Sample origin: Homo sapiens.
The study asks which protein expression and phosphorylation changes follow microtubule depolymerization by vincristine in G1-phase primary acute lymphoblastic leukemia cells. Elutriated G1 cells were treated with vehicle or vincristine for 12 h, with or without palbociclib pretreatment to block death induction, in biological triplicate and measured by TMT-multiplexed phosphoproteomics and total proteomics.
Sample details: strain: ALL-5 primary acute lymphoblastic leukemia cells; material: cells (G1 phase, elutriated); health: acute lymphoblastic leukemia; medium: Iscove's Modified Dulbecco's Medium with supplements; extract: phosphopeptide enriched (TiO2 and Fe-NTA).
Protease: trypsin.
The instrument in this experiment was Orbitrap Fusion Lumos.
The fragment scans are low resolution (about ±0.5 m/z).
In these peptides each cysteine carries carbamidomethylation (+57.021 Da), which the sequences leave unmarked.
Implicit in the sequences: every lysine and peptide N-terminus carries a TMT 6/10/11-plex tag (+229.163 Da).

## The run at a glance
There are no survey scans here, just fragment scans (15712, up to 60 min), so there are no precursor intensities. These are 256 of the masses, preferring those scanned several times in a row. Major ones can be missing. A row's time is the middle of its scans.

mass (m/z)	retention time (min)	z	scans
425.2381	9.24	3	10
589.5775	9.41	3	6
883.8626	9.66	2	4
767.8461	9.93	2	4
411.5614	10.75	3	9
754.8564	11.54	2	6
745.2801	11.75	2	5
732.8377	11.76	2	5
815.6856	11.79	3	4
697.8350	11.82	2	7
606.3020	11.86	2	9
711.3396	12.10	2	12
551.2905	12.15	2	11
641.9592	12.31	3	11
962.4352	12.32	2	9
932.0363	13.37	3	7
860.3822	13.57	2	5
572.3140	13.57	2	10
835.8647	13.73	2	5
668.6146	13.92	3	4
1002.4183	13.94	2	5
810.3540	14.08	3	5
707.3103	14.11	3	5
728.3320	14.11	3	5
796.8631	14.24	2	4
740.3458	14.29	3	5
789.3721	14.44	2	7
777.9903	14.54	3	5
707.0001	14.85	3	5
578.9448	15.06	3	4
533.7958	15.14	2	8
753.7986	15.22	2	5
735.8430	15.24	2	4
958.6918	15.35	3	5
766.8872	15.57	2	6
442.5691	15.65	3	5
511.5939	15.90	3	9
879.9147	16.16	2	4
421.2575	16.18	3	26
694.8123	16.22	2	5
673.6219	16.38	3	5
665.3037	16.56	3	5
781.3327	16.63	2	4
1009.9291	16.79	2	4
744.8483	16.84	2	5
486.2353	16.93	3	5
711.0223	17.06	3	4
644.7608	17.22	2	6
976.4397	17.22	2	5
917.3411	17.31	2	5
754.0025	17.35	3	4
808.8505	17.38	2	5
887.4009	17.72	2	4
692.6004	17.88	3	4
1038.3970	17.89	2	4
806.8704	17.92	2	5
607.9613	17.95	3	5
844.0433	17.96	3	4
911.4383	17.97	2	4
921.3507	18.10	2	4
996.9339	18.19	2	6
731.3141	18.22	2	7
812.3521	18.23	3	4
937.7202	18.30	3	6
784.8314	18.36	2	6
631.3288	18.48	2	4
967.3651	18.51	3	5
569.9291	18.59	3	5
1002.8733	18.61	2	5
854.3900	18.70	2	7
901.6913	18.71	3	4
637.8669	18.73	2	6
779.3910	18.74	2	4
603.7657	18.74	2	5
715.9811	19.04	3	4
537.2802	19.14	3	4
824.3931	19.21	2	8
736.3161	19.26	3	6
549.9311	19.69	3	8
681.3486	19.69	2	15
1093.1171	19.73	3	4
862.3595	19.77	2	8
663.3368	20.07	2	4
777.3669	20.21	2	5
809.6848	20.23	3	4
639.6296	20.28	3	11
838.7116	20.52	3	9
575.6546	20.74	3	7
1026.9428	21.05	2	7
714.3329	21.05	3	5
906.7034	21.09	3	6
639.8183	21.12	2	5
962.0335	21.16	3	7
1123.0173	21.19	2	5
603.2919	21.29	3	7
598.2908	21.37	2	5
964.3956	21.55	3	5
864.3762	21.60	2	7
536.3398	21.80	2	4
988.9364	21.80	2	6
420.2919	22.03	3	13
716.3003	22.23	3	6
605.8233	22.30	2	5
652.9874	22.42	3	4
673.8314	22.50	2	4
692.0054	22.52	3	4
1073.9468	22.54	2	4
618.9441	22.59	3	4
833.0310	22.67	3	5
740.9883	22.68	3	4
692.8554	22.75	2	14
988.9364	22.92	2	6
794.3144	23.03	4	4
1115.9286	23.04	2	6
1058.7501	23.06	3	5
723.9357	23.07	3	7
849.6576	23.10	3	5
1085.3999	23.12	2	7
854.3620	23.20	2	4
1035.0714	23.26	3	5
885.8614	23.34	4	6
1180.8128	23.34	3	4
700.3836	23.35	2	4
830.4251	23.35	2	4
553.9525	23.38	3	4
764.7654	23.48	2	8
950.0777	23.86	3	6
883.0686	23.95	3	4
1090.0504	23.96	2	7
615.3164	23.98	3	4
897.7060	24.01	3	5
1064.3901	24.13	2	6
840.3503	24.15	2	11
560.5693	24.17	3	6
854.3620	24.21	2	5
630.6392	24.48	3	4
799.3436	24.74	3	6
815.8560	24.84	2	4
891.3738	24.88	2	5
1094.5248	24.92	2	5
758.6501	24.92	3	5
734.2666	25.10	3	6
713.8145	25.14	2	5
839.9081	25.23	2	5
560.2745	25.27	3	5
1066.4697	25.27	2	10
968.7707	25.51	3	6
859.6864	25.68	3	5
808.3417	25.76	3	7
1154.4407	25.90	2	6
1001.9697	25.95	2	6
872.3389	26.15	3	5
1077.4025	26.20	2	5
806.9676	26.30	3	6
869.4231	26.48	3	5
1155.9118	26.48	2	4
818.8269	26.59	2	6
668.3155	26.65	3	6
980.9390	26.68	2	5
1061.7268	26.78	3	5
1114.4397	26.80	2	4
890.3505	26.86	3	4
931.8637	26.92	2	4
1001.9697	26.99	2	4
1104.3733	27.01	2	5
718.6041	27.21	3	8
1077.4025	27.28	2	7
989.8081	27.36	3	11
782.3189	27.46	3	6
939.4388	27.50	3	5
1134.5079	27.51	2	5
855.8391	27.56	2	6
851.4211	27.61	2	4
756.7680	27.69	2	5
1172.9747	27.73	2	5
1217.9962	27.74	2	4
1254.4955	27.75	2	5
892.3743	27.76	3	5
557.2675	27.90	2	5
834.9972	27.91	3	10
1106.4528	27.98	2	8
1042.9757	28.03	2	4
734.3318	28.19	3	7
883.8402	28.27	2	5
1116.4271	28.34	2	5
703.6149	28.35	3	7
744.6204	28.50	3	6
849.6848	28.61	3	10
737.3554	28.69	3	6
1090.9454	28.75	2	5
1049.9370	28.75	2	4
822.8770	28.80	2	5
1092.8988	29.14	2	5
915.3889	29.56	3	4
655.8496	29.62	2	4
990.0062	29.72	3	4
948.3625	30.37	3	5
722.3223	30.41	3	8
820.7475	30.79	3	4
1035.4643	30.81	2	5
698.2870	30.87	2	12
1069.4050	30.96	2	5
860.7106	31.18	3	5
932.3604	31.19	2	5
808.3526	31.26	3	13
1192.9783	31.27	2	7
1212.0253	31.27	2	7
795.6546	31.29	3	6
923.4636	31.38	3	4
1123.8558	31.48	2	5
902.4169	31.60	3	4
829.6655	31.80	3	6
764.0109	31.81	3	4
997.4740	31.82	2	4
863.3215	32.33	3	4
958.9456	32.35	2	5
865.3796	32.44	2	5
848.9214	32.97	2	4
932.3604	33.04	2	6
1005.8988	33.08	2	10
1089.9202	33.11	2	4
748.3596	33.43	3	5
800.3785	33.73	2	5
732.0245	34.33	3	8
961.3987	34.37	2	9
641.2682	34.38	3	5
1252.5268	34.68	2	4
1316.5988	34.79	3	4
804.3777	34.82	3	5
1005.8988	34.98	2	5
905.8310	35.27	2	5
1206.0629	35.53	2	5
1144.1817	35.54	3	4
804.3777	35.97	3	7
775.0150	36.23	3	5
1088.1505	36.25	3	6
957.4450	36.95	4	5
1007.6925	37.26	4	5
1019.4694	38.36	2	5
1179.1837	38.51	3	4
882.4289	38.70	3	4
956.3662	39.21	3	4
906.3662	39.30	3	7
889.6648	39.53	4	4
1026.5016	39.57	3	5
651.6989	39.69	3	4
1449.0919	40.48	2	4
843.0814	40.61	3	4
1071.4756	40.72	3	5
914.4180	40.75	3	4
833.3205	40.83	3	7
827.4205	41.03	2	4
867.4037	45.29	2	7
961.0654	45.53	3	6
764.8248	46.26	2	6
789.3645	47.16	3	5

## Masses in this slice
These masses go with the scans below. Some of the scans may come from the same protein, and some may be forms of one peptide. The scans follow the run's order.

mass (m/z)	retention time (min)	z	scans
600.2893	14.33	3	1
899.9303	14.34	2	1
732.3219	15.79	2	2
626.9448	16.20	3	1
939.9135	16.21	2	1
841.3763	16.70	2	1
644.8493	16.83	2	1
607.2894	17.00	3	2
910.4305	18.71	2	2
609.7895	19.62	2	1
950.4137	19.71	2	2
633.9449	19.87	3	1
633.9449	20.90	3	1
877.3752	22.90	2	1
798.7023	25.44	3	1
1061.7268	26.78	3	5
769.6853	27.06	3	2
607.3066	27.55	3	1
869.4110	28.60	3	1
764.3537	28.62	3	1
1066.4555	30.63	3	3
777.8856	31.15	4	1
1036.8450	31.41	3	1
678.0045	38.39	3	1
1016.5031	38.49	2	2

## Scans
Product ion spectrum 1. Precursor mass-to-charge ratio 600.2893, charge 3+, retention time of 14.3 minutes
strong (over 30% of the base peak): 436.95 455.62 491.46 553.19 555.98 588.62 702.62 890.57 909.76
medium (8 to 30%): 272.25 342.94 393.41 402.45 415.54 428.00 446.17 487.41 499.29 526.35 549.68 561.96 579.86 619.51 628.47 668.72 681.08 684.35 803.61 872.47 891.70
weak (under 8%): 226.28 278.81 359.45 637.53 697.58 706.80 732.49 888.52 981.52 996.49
Shortlist:
#1 ASVSQTSPQSASS[Phospho]PR (75%)
#2 ASVSQTSPQSAS[Phospho]SPR (15%)
#3 ASVSQTSPQS[Phospho]ASSPR (5%)
Localization is not certain.
Assignments under the best match: 272.25 (y2); 342.94 (y6^2); 402.45 (b6^2); 436.95 (b7-18^2); 446.17 (b7^2 or y8-18^2); 455.62 (y8^2); 487.41 (b3); 526.35 (y4); 549.68 (y10^2 or b9-18^2); 628.47 (b11-18^2); 637.53 (b11^2); 681.08 (b12^2); 684.35 (y6); 697.58 (y13-18^2); 702.62 (b5); 706.80 (y13^2); 803.61 (b6); 890.57 (b7); 891.70 (b7 isotope); 996.49 (y9)

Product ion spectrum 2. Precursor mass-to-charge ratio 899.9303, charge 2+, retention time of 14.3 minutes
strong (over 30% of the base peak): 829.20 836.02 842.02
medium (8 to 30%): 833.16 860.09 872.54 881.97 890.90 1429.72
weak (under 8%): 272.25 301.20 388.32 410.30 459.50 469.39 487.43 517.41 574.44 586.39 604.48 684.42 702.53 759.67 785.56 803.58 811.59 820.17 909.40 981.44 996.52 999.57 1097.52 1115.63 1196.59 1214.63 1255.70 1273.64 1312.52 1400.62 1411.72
Shortlist:
#1 ASVSQTSPQSASS[Phospho]PR (85%)
#2 ASVSQTSPQS[Phospho]ASSPR (5%)
#3 ASVSQTSPQSAS[Phospho]SPR (5%)
Localization is not certain.
Assignments under the best match: 272.25 (y2); 301.20 (b1); 388.32 (b2); 459.50 (a3); 469.39 (b3-18); 487.43 (b3); 574.44 (b4); 586.39 (y6-98); 604.48 (y11-18^2); 702.53 (b5); 785.56 (b6-18); 803.58 (b6); 811.59 (y8-98); 872.54 (b7-18); 890.90 (prec-18^2); 999.57 (y10-98); 1097.52 (y10); 1115.63 (b9); 1214.63 (y12-98); 1255.70 (b11-18); 1273.64 (b11); 1312.52 (y12); 1411.72 (y13); 1429.72 (b13-98)

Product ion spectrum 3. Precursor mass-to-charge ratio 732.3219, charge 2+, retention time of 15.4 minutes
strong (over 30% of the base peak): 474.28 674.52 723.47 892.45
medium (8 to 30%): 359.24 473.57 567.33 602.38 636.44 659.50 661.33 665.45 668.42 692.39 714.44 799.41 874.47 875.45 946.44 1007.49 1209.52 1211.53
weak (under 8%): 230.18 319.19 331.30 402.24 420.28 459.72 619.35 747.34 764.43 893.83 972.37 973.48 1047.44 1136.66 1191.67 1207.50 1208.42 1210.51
Shortlist:
#1 EDQQS[Phospho]FTGSR (98%)
Assignments: 319.19 (y3); 331.30 (a1); 359.24 (b1); 402.24 (y4-18); 420.28 (y4); 474.28 (b2); 567.33 (y5); 602.38 (b3); 636.44 (y6-98); 723.47 (prec-18^2); 764.43 (y7-98); 799.41 (b5-98); 892.45 (y8-98); 946.44 (b6-98); 972.37 (y8-18); 973.48 (y8-17); 1007.49 (y9-98); 1047.44 (b7-98); 1191.67 (b9-98)

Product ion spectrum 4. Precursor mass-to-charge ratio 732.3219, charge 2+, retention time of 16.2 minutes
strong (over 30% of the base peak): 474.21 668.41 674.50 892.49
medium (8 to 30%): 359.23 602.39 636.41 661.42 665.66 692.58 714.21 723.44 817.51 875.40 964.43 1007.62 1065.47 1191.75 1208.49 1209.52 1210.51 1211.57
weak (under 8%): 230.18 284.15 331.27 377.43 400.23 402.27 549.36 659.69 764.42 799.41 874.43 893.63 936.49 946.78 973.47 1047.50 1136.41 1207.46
Same precursor as scan 3. A modification may sit on another residue here, which would move the fragments between the two sites. The peaks in common include that scan's b1, b2 and b3.
Shortlist:
#1 EDQQSFTGS[Phospho]R (95%)
Assignments: 331.27 (a1); 359.23 (b1); 402.27 (y4-98); 474.21 (b2); 549.36 (y5-98); 602.39 (b3); 636.41 (y6-98); 723.44 (prec-18^2); 764.42 (y7-98); 799.41 (b5-18); 817.51 (b5); 892.49 (y8-98); 893.63 (y8-98 isotope); 936.49 (a6); 964.43 (b6); 973.47 (y8-17); 1047.50 (b7-18); 1065.47 (b7)

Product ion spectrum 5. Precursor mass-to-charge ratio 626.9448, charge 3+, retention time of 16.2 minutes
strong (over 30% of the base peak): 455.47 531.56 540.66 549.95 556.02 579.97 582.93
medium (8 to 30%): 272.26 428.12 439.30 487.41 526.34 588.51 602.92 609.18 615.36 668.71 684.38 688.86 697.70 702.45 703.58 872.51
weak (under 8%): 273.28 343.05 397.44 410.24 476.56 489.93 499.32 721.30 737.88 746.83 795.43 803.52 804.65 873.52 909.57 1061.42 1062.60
Against scan 2, the neutral mass is about 79.97 Da heavier. The peaks in common include scan 2's b3, b5, b6 and y2.
Shortlist:
#1 ASVSQTS[Phospho]PQSASS[Phospho]PR (90%)
Assignments: 272.26 (y2); 439.30 (y3); 455.47 (y8^2); 487.41 (b3); 489.93 (y9-98^2); 499.32 (y5-98); 526.34 (y4); 540.66 (y10-98^2); 684.38 (y6); 697.70 (y13-98^2); 702.45 (b5); 703.58 (b5 isotope); 803.52 (b6); 872.51 (b7-98); 873.52 (b7-98 isotope); 909.57 (y8)

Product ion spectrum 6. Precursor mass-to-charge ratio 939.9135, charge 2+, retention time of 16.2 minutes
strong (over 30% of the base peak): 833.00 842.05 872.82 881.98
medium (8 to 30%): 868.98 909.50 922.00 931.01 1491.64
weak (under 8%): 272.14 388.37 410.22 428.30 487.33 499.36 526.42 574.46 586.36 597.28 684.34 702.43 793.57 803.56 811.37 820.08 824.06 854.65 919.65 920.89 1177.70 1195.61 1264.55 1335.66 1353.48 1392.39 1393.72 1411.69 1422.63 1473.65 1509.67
Same neutral mass as scan 5, in a different charge state and at about the same time. Recurring here: scan 5's b3, b5, b6, y2, y6 and y8.
Shortlist:
#1 ASVSQTS[Phospho]PQSASS[Phospho]PR (70%)
#2 ASVSQTS[Phospho]PQSAS[Phospho]SPR (25%)
Localization is not certain.
Assignments under the best match: 272.14 (y2); 388.37 (b2); 428.30 (y4-98); 487.33 (b3); 499.36 (y5-98); 574.46 (b4); 586.36 (y6-98); 597.28 (y5); 684.34 (y6); 702.43 (b5); 803.56 (b6); 811.37 (y8-98); 909.50 (y8); 931.01 (prec-18^2); 1177.70 (b9-18); 1195.61 (b9); 1264.55 (b10-18); 1335.66 (b11-18); 1393.72 (y13-98); 1422.63 (b12-18); 1473.65 (y13-18); 1491.64 (y13); 1509.67 (b13-98)

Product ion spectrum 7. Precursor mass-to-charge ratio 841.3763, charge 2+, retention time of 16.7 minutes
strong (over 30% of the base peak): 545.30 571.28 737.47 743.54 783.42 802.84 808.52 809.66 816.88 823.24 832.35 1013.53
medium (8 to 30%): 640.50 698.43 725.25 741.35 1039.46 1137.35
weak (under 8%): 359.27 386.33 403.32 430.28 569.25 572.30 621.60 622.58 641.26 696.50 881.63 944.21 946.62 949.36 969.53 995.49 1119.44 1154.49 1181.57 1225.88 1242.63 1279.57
Shortlist:
#1 EADGTGSPS[Phospho]PAPMR (45%)
#2 EADGTGS[Phospho]PSPAPMR (40%)
#3 EADGT[Phospho]GSPSPAPMR (10%)
Localization is not certain.
Assignments under the best match: 359.27 (b1); 403.32 (y3); 430.28 (b2); 545.30 (b3); 569.25 (y11^2); 571.28 (y5); 572.30 (y5 isotope); 640.50 (y6-98); 737.47 (y7-98); 832.35 (prec-18^2); 881.63 (y9-98); 1013.53 (b9-98); 1039.46 (y11-98); 1119.44 (y11-18); 1137.35 (y11); 1154.49 (y12-98); 1181.57 (b11-98); 1279.57 (b11)

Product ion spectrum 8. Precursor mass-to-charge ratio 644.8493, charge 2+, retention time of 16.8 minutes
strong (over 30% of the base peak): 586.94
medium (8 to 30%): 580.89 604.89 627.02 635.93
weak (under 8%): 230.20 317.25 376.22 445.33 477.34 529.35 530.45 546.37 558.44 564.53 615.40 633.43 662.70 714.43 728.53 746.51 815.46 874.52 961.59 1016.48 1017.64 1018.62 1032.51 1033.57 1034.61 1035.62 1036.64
Shortlist:
#1 SQLS[Phospho]STK (80%)
#2 SQLSS[Phospho]TK (15%)
Localization is not certain.
Assignments under the best match: 317.25 (b1); 376.22 (y1); 445.33 (b2); 477.34 (y2); 530.45 (a3); 546.37 (y3-18); 558.44 (b3); 564.53 (y3); 633.43 (y4-98); 635.93 (prec-18^2); 714.43 (b5-98); 746.51 (y5-98); 815.46 (b6-98); 874.52 (y6-98)

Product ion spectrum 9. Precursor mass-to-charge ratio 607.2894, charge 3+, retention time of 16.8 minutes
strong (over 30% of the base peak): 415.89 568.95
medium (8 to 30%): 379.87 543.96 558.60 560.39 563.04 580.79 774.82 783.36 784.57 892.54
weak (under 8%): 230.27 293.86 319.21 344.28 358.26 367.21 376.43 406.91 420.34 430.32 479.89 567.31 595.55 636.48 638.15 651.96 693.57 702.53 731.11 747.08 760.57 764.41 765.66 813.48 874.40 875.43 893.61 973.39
Relative to scan 3, the neutral mass is about 356.22 Da heavier. Shared peaks include scan 3's y3, y4 and y5.
Shortlist:
#1 SLREDQQS[Phospho]FTGSR (98%)
Assignments: 293.86 (b3^2); 319.21 (y3); 358.26 (b4^2); 415.89 (b5^2); 420.34 (y4); 430.32 (b2); 479.89 (b6^2); 543.96 (b7^2); 567.31 (y5); 568.95 (y10-98^2); 651.96 (b9-98^2); 702.53 (b10-98^2); 731.11 (b11-98^2); 764.41 (y7-98); 774.82 (b12-98^2); 813.48 (b5-17); 892.54 (y8-98); 893.61 (y8-98 isotope); 973.39 (y8-17)

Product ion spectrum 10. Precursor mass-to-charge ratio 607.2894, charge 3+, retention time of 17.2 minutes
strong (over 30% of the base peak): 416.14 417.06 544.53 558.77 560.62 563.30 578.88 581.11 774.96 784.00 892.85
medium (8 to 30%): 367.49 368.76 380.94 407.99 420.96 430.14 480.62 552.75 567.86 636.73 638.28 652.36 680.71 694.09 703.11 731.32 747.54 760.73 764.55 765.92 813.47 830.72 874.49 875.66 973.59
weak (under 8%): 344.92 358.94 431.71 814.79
Shortlist:
#1 SLREDQQSFTGS[Phospho]R (45%)
#2 SLREDQQS[Phospho]FTGSR (25%)
#3 SLREDQQSFT[Phospho]GSR (20%)
Localization is not certain.
Assignments under the best match: 367.49 (y6^2); 416.14 (b5^2); 430.14 (b2); 813.47 (b5-17)

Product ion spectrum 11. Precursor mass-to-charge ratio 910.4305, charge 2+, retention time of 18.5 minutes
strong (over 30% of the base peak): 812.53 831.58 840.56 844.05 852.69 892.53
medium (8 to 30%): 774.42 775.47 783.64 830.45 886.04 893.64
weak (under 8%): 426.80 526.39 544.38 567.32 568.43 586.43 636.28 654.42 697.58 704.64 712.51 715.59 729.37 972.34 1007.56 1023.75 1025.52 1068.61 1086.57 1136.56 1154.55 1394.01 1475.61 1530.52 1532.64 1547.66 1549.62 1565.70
Compared with scan 3, the neutral mass is about 356.22 Da heavier. Recurring here: scan 3's y5. Shifted by that mass: that scan's b1 to 715.59 (b4 here), b2 to 830.45 (b5 here).
Shortlist:
#1 SLREDQQS[Phospho]FTGSR (60%)
#2 SLREDQQSFTGS[Phospho]R (25%)
#3 S[Phospho]LREDQQSFTGSR (10%)
Localization is not certain.
Assignments under the best match: 567.32 (y5); 568.43 (b3-18); 586.43 (b3); 636.28 (y6-98); 697.58 (b4-18); 715.59 (b4); 774.42 (b12-98^2); 812.53 (b5-18); 830.45 (b5); 892.53 (y8-98); 893.64 (y8-98 isotope); 972.34 (y8-18); 1007.56 (y9-98); 1068.61 (b7-18); 1086.57 (b7); 1136.56 (y10-98); 1547.66 (b12-98)

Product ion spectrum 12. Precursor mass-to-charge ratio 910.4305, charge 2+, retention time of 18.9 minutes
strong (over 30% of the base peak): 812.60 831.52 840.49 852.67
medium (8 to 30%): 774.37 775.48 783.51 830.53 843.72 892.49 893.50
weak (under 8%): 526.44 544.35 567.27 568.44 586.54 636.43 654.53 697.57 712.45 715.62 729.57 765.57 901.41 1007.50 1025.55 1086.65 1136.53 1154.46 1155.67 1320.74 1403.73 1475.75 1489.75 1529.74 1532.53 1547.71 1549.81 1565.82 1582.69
Shortlist:
#1 S[Phospho]LREDQQSFTGSR (45%)
#2 SLREDQQS[Phospho]FTGSR (30%)
#3 SLREDQQSFTGS[Phospho]R (15%)
#4 SLREDQQSFT[Phospho]GSR (5%)
Localization is not certain.
Assignments under the best match: 567.27 (y5); 568.44 (b3-98); 636.43 (y6-18); 654.53 (y6); 697.57 (b4-98); 712.45 (y12^2); 774.37 (b12-98^2); 812.60 (b5-98); 892.49 (b5-18 or y8-18); 901.41 (prec-18^2); 1007.50 (y9-18); 1025.55 (y9); 1136.53 (y10-18); 1154.46 (y10); 1403.73 (b10-98); 1547.71 (b12-98)

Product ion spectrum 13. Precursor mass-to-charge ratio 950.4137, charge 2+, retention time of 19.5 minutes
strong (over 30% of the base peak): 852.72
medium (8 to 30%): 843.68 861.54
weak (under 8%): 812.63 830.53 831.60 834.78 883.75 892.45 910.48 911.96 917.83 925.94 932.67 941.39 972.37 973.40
Shortlist:
#1 S[Phospho]LREDQQSFTGS[Phospho]R (20%)
#2 S[Phospho]LREDQQS[Phospho]FTGSR (20%)
#3 SLREDQQS[Phospho]FTGS[Phospho]R (5%)
#4 S[Phospho]LREDQQSFT[Phospho]GSR (5%)
Localization is not certain.
Assignments under the best match: 812.63 (b5-98); 910.48 (b5)

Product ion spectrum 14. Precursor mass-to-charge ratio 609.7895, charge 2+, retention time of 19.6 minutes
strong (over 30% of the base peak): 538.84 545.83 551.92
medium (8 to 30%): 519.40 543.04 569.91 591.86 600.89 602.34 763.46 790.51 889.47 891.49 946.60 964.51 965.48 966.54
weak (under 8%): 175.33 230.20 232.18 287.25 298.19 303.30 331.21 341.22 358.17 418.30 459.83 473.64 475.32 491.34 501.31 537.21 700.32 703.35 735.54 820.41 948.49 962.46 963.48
Shortlist:
#1 TSTPFGS[Phospho]GR (99%)
Assignments: 175.33 (y1); 232.18 (y2); 303.30 (a1); 331.21 (b1); 358.17 (y4-98); 418.30 (b2); 491.34 (a3); 501.31 (b3-18); 519.40 (b3); 600.89 (prec-18^2); 602.34 (y6-98); 700.32 (y6); 703.35 (y7-98); 735.54 (a5); 763.46 (b5); 790.51 (y8-98); 820.41 (b6); 889.47 (b7-98); 946.60 (b8-98)

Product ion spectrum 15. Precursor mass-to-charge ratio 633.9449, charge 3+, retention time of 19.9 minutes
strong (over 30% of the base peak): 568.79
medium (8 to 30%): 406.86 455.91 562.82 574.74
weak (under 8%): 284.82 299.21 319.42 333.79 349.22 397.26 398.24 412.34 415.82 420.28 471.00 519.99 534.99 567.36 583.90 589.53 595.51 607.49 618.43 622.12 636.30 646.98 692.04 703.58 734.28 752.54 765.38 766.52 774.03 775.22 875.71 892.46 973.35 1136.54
Compared with scan 9, the neutral mass is about 79.97 Da heavier. The peaks in common include scan 9's y5. Shifted by that mass, divided by the ion's charge: scan 9's b3^2 to 333.79, b4^2 to 398.24, b5^2 to 455.91, b6^2 to 519.99, b7^2 to 583.90.
Shortlist:
#1 S[Phospho]LREDQQS[Phospho]FTGSR (98%)
Assignments: 333.79 (b3^2); 397.26 (b1); 398.24 (b4^2); 406.86 (b5-98^2); 455.91 (b5^2); 519.99 (b6^2); 567.36 (y5); 568.79 (y10-98^2); 574.74 (b7-18^2); 583.90 (b7^2); 618.43 (b8-98^2); 703.58 (y12-98^2); 1136.54 (y10-98)

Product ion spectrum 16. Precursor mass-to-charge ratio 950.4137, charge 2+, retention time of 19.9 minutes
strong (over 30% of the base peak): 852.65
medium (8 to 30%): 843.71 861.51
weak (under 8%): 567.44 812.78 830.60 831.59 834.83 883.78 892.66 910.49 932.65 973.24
Shortlist:
#1 S[Phospho]LREDQQS[Phospho]FTGSR (35%)
#2 S[Phospho]LREDQQSFTGS[Phospho]R (15%)
Localization is not certain.
Assignments under the best match: 910.49 (b5)

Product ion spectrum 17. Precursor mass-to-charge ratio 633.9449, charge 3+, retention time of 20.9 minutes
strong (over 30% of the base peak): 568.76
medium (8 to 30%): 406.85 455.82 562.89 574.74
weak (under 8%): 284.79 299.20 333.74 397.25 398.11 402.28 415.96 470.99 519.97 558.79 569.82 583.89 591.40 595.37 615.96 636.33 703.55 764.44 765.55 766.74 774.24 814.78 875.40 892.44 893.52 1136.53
The same precursor as scan 15. A modification may sit on another residue here, which would move the fragments between the two sites. Shared peaks include scan 15's b1, b3^2, b5^2 and b7^2.
Shortlist:
#1 S[Phospho]LREDQQSFTGS[Phospho]R (70%)
#2 S[Phospho]LREDQQSFT[Phospho]GSR (15%)
#3 S[Phospho]LREDQQS[Phospho]FTGSR (10%)
Localization is not certain.
Assignments under the best match: 333.74 (b3^2); 397.25 (b1); 402.28 (y4-98); 406.85 (b5-98^2); 455.82 (b5^2); 568.76 (y10-98^2); 574.74 (b7-18^2); 583.89 (b7^2); 636.33 (y6-98); 703.55 (y12-98^2); 764.44 (y7-98); 1136.53 (y10-98)

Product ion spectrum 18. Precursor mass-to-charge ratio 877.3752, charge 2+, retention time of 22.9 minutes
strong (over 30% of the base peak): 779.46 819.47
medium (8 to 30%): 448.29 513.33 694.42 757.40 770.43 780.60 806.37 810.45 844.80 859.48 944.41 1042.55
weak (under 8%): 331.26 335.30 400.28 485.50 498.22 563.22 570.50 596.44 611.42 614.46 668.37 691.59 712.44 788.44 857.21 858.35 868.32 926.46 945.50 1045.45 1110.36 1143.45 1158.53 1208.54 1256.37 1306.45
Shortlist:
#1 TS[Phospho]ITPSS[Phospho]QDICR (60%)
#2 TS[Phospho]ITPS[Phospho]SQDICR (35%)
Localization is not certain.
Assignments under the best match: 331.26 (b1); 400.28 (b2-98); 448.29 (y3); 498.22 (b2); 513.33 (b3-98); 563.22 (y4); 611.42 (b3); 614.46 (b4-98); 694.42 (b4-18); 712.44 (b4); 858.35 (y6); 868.32 (prec-18^2); 944.41 (y8-98); 945.50 (y8-98 isotope); 1042.55 (y8); 1143.45 (y9); 1158.53 (y10-98); 1208.54 (b9-98)

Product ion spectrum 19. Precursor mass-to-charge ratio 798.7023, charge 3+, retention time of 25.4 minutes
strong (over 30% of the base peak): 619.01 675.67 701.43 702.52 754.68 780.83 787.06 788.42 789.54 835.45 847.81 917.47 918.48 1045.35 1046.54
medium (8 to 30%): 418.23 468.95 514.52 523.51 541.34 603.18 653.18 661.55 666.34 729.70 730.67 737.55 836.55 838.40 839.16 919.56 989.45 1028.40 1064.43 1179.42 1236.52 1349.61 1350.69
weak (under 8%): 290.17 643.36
Shortlist:
#1 QNS[Phospho]PVTQDGIQESPWQDR (99%)
Assignments: 290.17 (y2); 418.23 (y3); 468.95 (b6^2); 523.51 (y8^2); 541.34 (b3-98); 619.01 (b9^2); 675.67 (b10^2); 701.43 (y5); 702.52 (y5 isotope); 729.70 (y12^2); 737.55 (b5-98); 780.83 (y13^2); 788.42 (y6); 789.54 (y6 isotope); 835.45 (b5); 836.55 (b5 isotope); 838.40 (b13-18^2 or b6-98); 847.81 (b13^2); 917.47 (y7); 918.48 (b6-18); 919.56 (b6-18 isotope); 989.45 (b15^2); 1028.40 (y8-17); 1045.35 (y8); 1064.43 (b7); 1236.52 (b9); 1349.61 (b10); 1350.69 (b10 isotope)

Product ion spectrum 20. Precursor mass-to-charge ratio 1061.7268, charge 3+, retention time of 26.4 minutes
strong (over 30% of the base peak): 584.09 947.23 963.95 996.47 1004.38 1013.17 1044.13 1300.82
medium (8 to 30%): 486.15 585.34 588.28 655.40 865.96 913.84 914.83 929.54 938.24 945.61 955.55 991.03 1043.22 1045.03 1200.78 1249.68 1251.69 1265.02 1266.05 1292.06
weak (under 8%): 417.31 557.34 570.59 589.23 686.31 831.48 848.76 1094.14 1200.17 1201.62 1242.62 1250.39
Shortlist: unidentified

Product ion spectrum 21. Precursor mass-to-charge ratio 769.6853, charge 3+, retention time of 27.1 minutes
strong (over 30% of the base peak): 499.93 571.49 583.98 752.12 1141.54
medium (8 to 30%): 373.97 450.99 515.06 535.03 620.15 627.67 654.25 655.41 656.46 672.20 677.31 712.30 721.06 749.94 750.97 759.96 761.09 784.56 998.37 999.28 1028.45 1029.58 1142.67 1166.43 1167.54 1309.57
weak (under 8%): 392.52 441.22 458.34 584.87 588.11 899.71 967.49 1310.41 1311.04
Shortlist:
#1 DLPTGADELPAPGS[Phospho]PEM[Oxidation]ER (99%)
Assignments: 458.34 (b2); 499.93 (y8^2); 535.03 (y9^2 or y10-98^2); 571.49 (b9^2); 583.98 (y10^2); 620.15 (b10^2); 656.46 (b4); 677.31 (y5); 784.56 (b6); 998.37 (y8); 999.28 (y8 isotope); 1028.45 (b8); 1029.58 (b8 isotope); 1141.54 (b9); 1142.67 (b9 isotope); 1166.43 (y10); 1309.57 (b11); 1310.41 (b11 isotope)

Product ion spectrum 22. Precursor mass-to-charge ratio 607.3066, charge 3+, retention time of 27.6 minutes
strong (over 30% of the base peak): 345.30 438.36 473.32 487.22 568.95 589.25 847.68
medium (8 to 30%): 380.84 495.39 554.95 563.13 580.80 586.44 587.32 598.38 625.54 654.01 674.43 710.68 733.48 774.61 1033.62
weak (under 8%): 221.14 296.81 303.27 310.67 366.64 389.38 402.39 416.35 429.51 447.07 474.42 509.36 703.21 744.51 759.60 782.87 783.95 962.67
Shortlist:
#1 RS[Phospho]FSADNFIGIQR (70%)
#2 RSFS[Phospho]ADNFIGIQR (25%)
Localization is not certain.
Assignments under the best match: 303.27 (y2); 345.30 (b4-98^2); 380.84 (b5-98^2); 416.35 (y3); 438.36 (b6-98^2); 473.32 (y4); 474.42 (y4 isotope); 487.22 (b6^2); 495.39 (b7-98^2); 568.95 (b8-98^2); 586.44 (y5); 587.32 (y5 isotope); 625.54 (b9-98^2 or y11-18^2); 654.01 (b10-98^2); 674.43 (b9^2); 710.68 (b11-98^2); 733.48 (y6); 759.60 (b11^2); 774.61 (b12-98^2); 847.68 (y7); 962.67 (y8); 1033.62 (y9)

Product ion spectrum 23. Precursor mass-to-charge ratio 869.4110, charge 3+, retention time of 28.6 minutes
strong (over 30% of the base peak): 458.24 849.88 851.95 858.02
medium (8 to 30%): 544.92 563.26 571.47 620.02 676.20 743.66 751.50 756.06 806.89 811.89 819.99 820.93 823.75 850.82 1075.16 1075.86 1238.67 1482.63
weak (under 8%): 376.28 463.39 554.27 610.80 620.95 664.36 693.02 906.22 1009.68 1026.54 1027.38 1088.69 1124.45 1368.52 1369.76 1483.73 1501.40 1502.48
Shortlist:
#1 LGADGAGSTES[Phospho]LGGPPETELPEGR (75%)
#2 LGADGAGS[Phospho]TESLGGPPETELPEGR (10%)
Localization is not certain.
Assignments under the best match: 458.24 (y4); 544.92 (b10^2); 554.27 (y5-17); 563.26 (y10^2); 571.47 (y5); 610.80 (y12-18^2); 620.02 (y12^2); 664.36 (b13-98^2); 676.20 (y13^2 or b12-18^2); 693.02 (b14-98^2); 1027.38 (y9); 1075.16 (b20^2); 1088.69 (b10); 1124.45 (y10); 1238.67 (y12); 1368.52 (b12); 1482.63 (b14); 1483.73 (b14 isotope)

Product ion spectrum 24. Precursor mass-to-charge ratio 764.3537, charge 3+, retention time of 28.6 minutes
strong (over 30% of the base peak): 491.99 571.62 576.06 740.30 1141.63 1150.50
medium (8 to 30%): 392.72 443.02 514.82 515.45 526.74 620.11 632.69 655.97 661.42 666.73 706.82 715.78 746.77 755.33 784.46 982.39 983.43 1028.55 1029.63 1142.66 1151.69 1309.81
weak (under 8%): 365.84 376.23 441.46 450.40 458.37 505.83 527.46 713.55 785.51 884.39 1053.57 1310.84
Relative to scan 21, this peptide measures about 15.99 Da lighter. Shared peaks include that scan's b2, b6, b8, b9, b9^2, b10^2 and b11. Shifted by that mass, divided by the ion's charge: that scan's y5 to 661.42, y8 to 982.39, y8^2 to 491.99, y10 to 1150.50, y10^2 to 576.06.
Shortlist:
#1 DLPTGADELPAPGS[Phospho]PEMER (99%)
Assignments: 365.84 (y6-98^2); 392.72 (b6^2); 443.02 (y8-98^2 or y7^2); 450.40 (b7^2); 458.37 (b2); 491.99 (y8^2); 514.82 (b8^2); 526.74 (y10-98^2); 571.62 (b9^2); 576.06 (y10^2); 620.11 (b10^2); 632.69 (y11^2); 661.42 (y5); 713.55 (b5); 784.46 (b6); 785.51 (b6 isotope); 884.39 (y8-98); 982.39 (y8); 983.43 (y8 isotope); 1028.55 (b8); 1029.63 (b8 isotope); 1053.57 (y9); 1141.63 (b9); 1142.66 (b9 isotope); 1150.50 (y10); 1151.69 (y10 isotope); 1309.81 (b11); 1310.84 (b11 isotope)

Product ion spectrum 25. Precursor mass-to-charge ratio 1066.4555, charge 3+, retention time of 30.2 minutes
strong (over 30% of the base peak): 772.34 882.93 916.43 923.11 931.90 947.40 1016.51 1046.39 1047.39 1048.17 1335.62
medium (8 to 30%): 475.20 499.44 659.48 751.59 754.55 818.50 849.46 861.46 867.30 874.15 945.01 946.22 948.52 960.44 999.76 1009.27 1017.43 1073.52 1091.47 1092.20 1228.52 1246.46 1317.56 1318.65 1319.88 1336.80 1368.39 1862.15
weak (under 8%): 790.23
Shortlist:
#1 EAS[Phospho]PGPVGSPDEEDGEPDYVNGEVAATEA (85%)
Assignments: 790.23 (b14-98^2); 818.50 (b15-98^2); 849.46 (b7-98); 861.46 (y9); 867.30 (b15^2); 882.93 (b16-98^2); 923.11 (b16-18^2); 931.90 (b16^2); 947.40 (b7); 948.52 (b7 isotope); 960.44 (y10); 1073.52 (b9-18); 1091.47 (b9); 1317.56 (y13-18); 1318.65 (y13-18 isotope); 1335.62 (y13); 1336.80 (y13 isotope); 1368.39 (b24^2)

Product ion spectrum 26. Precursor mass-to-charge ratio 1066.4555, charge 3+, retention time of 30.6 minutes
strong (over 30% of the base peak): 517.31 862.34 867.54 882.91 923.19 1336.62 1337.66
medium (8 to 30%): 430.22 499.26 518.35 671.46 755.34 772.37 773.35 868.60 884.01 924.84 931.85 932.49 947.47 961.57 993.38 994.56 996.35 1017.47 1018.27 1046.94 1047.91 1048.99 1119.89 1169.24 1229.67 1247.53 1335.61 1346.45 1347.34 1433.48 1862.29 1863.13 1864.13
Shortlist:
#1 EASPGPVGS[Phospho]PDEEDGEPDYVNGEVAATEA (85%)
Assignments: 430.22 (b2); 499.26 (b3-18); 517.31 (b3); 518.35 (b3 isotope); 671.46 (b5); 867.54 (b7 or b15^2); 882.91 (b16-98^2); 923.19 (b16-18^2); 931.85 (b16^2 or b17-98^2); 993.38 (b9-98); 994.56 (b9-98 isotope); 1119.89 (b19^2 or b20-98^2); 1169.24 (b20^2); 1335.61 (y13)

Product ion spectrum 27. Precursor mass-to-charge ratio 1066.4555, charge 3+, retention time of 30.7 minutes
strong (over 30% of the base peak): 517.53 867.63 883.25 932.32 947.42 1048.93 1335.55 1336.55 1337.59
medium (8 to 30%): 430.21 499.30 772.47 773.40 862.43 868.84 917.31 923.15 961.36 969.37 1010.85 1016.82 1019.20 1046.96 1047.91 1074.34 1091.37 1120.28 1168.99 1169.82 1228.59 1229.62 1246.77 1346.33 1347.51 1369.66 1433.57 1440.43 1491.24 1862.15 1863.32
Shortlist:
#1 EAS[Phospho]PGPVGSPDEEDGEPDYVNGEVAATEA (40%)
#2 EASPGPVGS[Phospho]PDEEDGEPDYVNGEVAATEA (20%)
Localization is not certain.
Assignments under the best match: 430.21 (b2); 499.30 (b3-98); 867.63 (b15^2); 883.25 (b16-98^2); 923.15 (b16-18^2); 932.32 (b16^2); 947.42 (b7); 1091.37 (b9); 1120.28 (b20-98^2); 1168.99 (b20^2); 1335.55 (y13)

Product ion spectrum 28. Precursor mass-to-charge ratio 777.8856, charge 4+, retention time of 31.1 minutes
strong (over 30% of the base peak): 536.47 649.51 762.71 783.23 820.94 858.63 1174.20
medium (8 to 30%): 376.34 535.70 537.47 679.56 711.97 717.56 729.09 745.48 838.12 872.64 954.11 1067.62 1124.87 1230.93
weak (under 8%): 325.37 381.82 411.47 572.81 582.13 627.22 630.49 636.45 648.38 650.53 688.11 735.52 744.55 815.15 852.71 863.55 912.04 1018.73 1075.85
Shortlist:
#1 FSKPPEDDDANS[Phospho]YENVLICK (90%)
#2 FSKPPEDDDANSY[Phospho]ENVLICK (5%)
Localization is not certain.
Assignments under the best match: 325.37 (y3^2); 376.34 (y1); 381.82 (y4^2); 411.47 (b3^2); 536.47 (y2); 537.47 (y2 isotope); 630.49 (b7^2); 649.51 (y3); 650.53 (y3 isotope); 688.11 (b8^2); 744.55 (y4-18); 745.48 (b9^2 or y4-17); 762.71 (y4); 838.12 (b11^2); 872.64 (b12-98^2); 954.11 (b13-98^2); 1018.73 (b14-98^2); 1067.62 (b14^2); 1075.85 (b15-98^2); 1124.87 (b15^2); 1174.20 (b16^2); 1230.93 (b17^2)

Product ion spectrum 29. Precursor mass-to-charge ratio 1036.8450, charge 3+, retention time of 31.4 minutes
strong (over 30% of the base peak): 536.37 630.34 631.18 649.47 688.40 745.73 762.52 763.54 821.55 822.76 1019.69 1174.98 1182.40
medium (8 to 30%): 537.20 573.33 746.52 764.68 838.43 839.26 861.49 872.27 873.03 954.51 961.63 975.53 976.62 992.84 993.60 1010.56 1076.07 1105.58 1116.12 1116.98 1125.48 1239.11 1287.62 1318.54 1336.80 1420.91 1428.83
Same neutral mass as scan 28, at another charge and at about the same time. Recurring here: scan 28's b7^2, y2, y3 and y4.
Shortlist:
#1 FSKPPEDDDANS[Phospho]YENVLICK (95%)
Assignments: 536.37 (y2); 537.20 (y2 isotope); 630.34 (b7^2); 649.47 (y3); 745.73 (b9^2); 762.52 (y4); 763.54 (y4 isotope); 821.55 (b3); 861.49 (y5); 975.53 (y6); 1336.80 (y9-98)

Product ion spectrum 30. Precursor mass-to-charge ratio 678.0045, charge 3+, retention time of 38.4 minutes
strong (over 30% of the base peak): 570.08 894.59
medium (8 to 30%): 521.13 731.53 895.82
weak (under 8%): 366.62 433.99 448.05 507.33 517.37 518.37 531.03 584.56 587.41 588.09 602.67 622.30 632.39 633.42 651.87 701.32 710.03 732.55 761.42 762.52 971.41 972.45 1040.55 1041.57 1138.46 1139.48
Shortlist:
#1 LLQFYPS[Phospho]LEDPASSR (99%)
Assignments: 517.37 (y5); 518.37 (y5 isotope); 521.13 (y10-98^2 or y9^2); 570.08 (y10^2); 584.56 (b3); 587.41 (b8-98^2); 632.39 (y6); 633.42 (y6 isotope); 731.53 (b4); 732.55 (b4 isotope); 761.42 (y7); 762.52 (y7 isotope); 894.59 (b5); 1040.55 (y10-98); 1138.46 (y10); 1139.48 (y10 isotope)

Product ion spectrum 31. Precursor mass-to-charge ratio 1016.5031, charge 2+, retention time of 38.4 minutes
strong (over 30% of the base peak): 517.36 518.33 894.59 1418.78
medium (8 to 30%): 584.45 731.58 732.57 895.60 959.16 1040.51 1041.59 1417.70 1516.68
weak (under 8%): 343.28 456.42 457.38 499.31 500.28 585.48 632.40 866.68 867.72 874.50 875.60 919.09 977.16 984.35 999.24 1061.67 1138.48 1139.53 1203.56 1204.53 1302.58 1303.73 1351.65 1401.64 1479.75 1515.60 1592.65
Same neutral mass as scan 30, in a different charge state and at about the same time. Shared peaks include scan 30's b3, b4, b5, y5, y6 and y10.
Shortlist:
#1 LLQFYPS[Phospho]LEDPASSR (99%)
Assignments: 343.28 (b1); 456.42 (b2); 499.31 (y5-18); 517.36 (y5); 518.33 (y5 isotope); 584.45 (b3); 585.48 (b3 isotope); 632.40 (y6); 731.58 (b4); 866.68 (a5); 874.50 (y8); 875.60 (y8 isotope); 894.59 (b5); 1040.51 (y10-98); 1041.59 (y9); 1138.48 (y10); 1203.56 (y11-98); 1417.70 (b10-98)

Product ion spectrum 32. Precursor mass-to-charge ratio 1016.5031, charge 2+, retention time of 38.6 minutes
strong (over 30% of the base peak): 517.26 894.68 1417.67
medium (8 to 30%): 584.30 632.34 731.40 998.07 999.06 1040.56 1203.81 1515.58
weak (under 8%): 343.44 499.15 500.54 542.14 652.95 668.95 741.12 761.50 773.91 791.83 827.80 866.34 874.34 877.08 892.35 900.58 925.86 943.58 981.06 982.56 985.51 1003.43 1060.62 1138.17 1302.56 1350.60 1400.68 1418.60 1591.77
Same precursor as scan 31 and at about the same time. Recurring here: that scan's b3, b4, b5, y5, y6 and y8.
Shortlist:
#1 LLQFYPS[Phospho]LEDPASSR (99%)
Assignments: 499.15 (y5-18); 517.26 (y5); 584.30 (b3); 632.34 (y6); 731.40 (b4); 866.34 (a5); 874.34 (y8); 894.68 (b5); 1040.56 (y10-98); 1060.62 (b7-98); 1302.56 (b9-98); 1350.60 (y12-98); 1400.68 (b9); 1417.67 (b10-98); 1418.60 (b10-98 isotope); 1515.58 (b10); 1591.77 (y14-98)

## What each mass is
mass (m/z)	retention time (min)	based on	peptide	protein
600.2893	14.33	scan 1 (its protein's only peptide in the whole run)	ASVSQTSPQSASS[Phospho]PR (site uncertain)	RB1CC1 (rests on one peptide)
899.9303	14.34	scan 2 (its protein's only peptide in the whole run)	ASVSQTSPQSASS[Phospho]PR (site uncertain)	RB1CC1 (rests on one peptide)
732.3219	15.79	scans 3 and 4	EDQQS[Phospho]FTGSR	LAT2
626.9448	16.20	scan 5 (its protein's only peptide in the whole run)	ASVSQTS[Phospho]PQSASS[Phospho]PR	RB1CC1 (rests on one peptide)
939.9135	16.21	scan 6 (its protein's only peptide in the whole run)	ASVSQTS[Phospho]PQSASS[Phospho]PR (site uncertain)	RB1CC1 (rests on one peptide)
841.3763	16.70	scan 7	EADGTGSPS[Phospho]PAPMR (site uncertain)	CCDC88B
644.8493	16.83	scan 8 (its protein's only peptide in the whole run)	SQLS[Phospho]STK (site uncertain)	NETO1 (or a close relative) (rests on one peptide)
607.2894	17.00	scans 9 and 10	SLREDQQS[Phospho]FTGSR	LAT2
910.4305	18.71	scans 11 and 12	SLREDQQS[Phospho]FTGSR (site uncertain)	LAT2
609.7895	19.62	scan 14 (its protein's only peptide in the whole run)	TSTPFGS[Phospho]GR	MPLKIP (rests on one peptide)
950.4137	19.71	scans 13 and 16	S[Phospho]LREDQQS[Phospho]FTGSR (only a guess)	LAT2, if the peptide is right
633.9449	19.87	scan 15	S[Phospho]LREDQQS[Phospho]FTGSR	LAT2
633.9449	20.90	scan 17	S[Phospho]LREDQQSFTGS[Phospho]R (site uncertain)	LAT2
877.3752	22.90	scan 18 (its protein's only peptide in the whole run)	TS[Phospho]ITPSS[Phospho]QDICR (site uncertain)	MARCHF8 (rests on one peptide)
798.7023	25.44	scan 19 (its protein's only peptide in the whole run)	QNS[Phospho]PVTQDGIQESPWQDR	BCAR3 (rests on one peptide)
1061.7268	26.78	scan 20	unlabelled	-
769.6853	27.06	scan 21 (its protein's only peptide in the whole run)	DLPTGADELPAPGS[Phospho]PEM[Oxidation]ER	PIK3R6 (rests on one peptide)
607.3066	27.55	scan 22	RS[Phospho]FSADNFIGIQR (site uncertain)	CCNYL1
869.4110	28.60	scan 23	LGADGAGSTES[Phospho]LGGPPETELPEGR (site uncertain)	CCDC88B
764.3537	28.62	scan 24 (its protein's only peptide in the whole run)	DLPTGADELPAPGS[Phospho]PEMER	PIK3R6 (rests on one peptide)
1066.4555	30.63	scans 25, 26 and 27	EASPGPVGS[Phospho]PDEEDGEPDYVNGEVAATEA	LAT2
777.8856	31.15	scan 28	FSKPPEDDDANS[Phospho]YENVLICK (site uncertain)	LAT2
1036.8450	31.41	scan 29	FSKPPEDDDANS[Phospho]YENVLICK	LAT2
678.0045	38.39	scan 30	LLQFYPS[Phospho]LEDPASSR	LAT2
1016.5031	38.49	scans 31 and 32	LLQFYPS[Phospho]LEDPASSR	LAT2

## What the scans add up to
- Scans 3, 4, 9, 10, 11, 12, 15, 17, 25, 26, 28, 29, 30, 31 and 32: 5 peptides of Linker for activation of T-cells family member 2 (LAT2, Q9GZY6). These scans cover residues 44-56, 80-94, 124-143 and 215-243 of its 243 residues. Scans 13, 16 and 27 may belong here too.
- Scans 7 and 23: 2 peptides of Coiled-coil domain-containing protein 88B (CCDC88B, A6NC98). These scans cover residues 1338-1375 of its 1476 residues.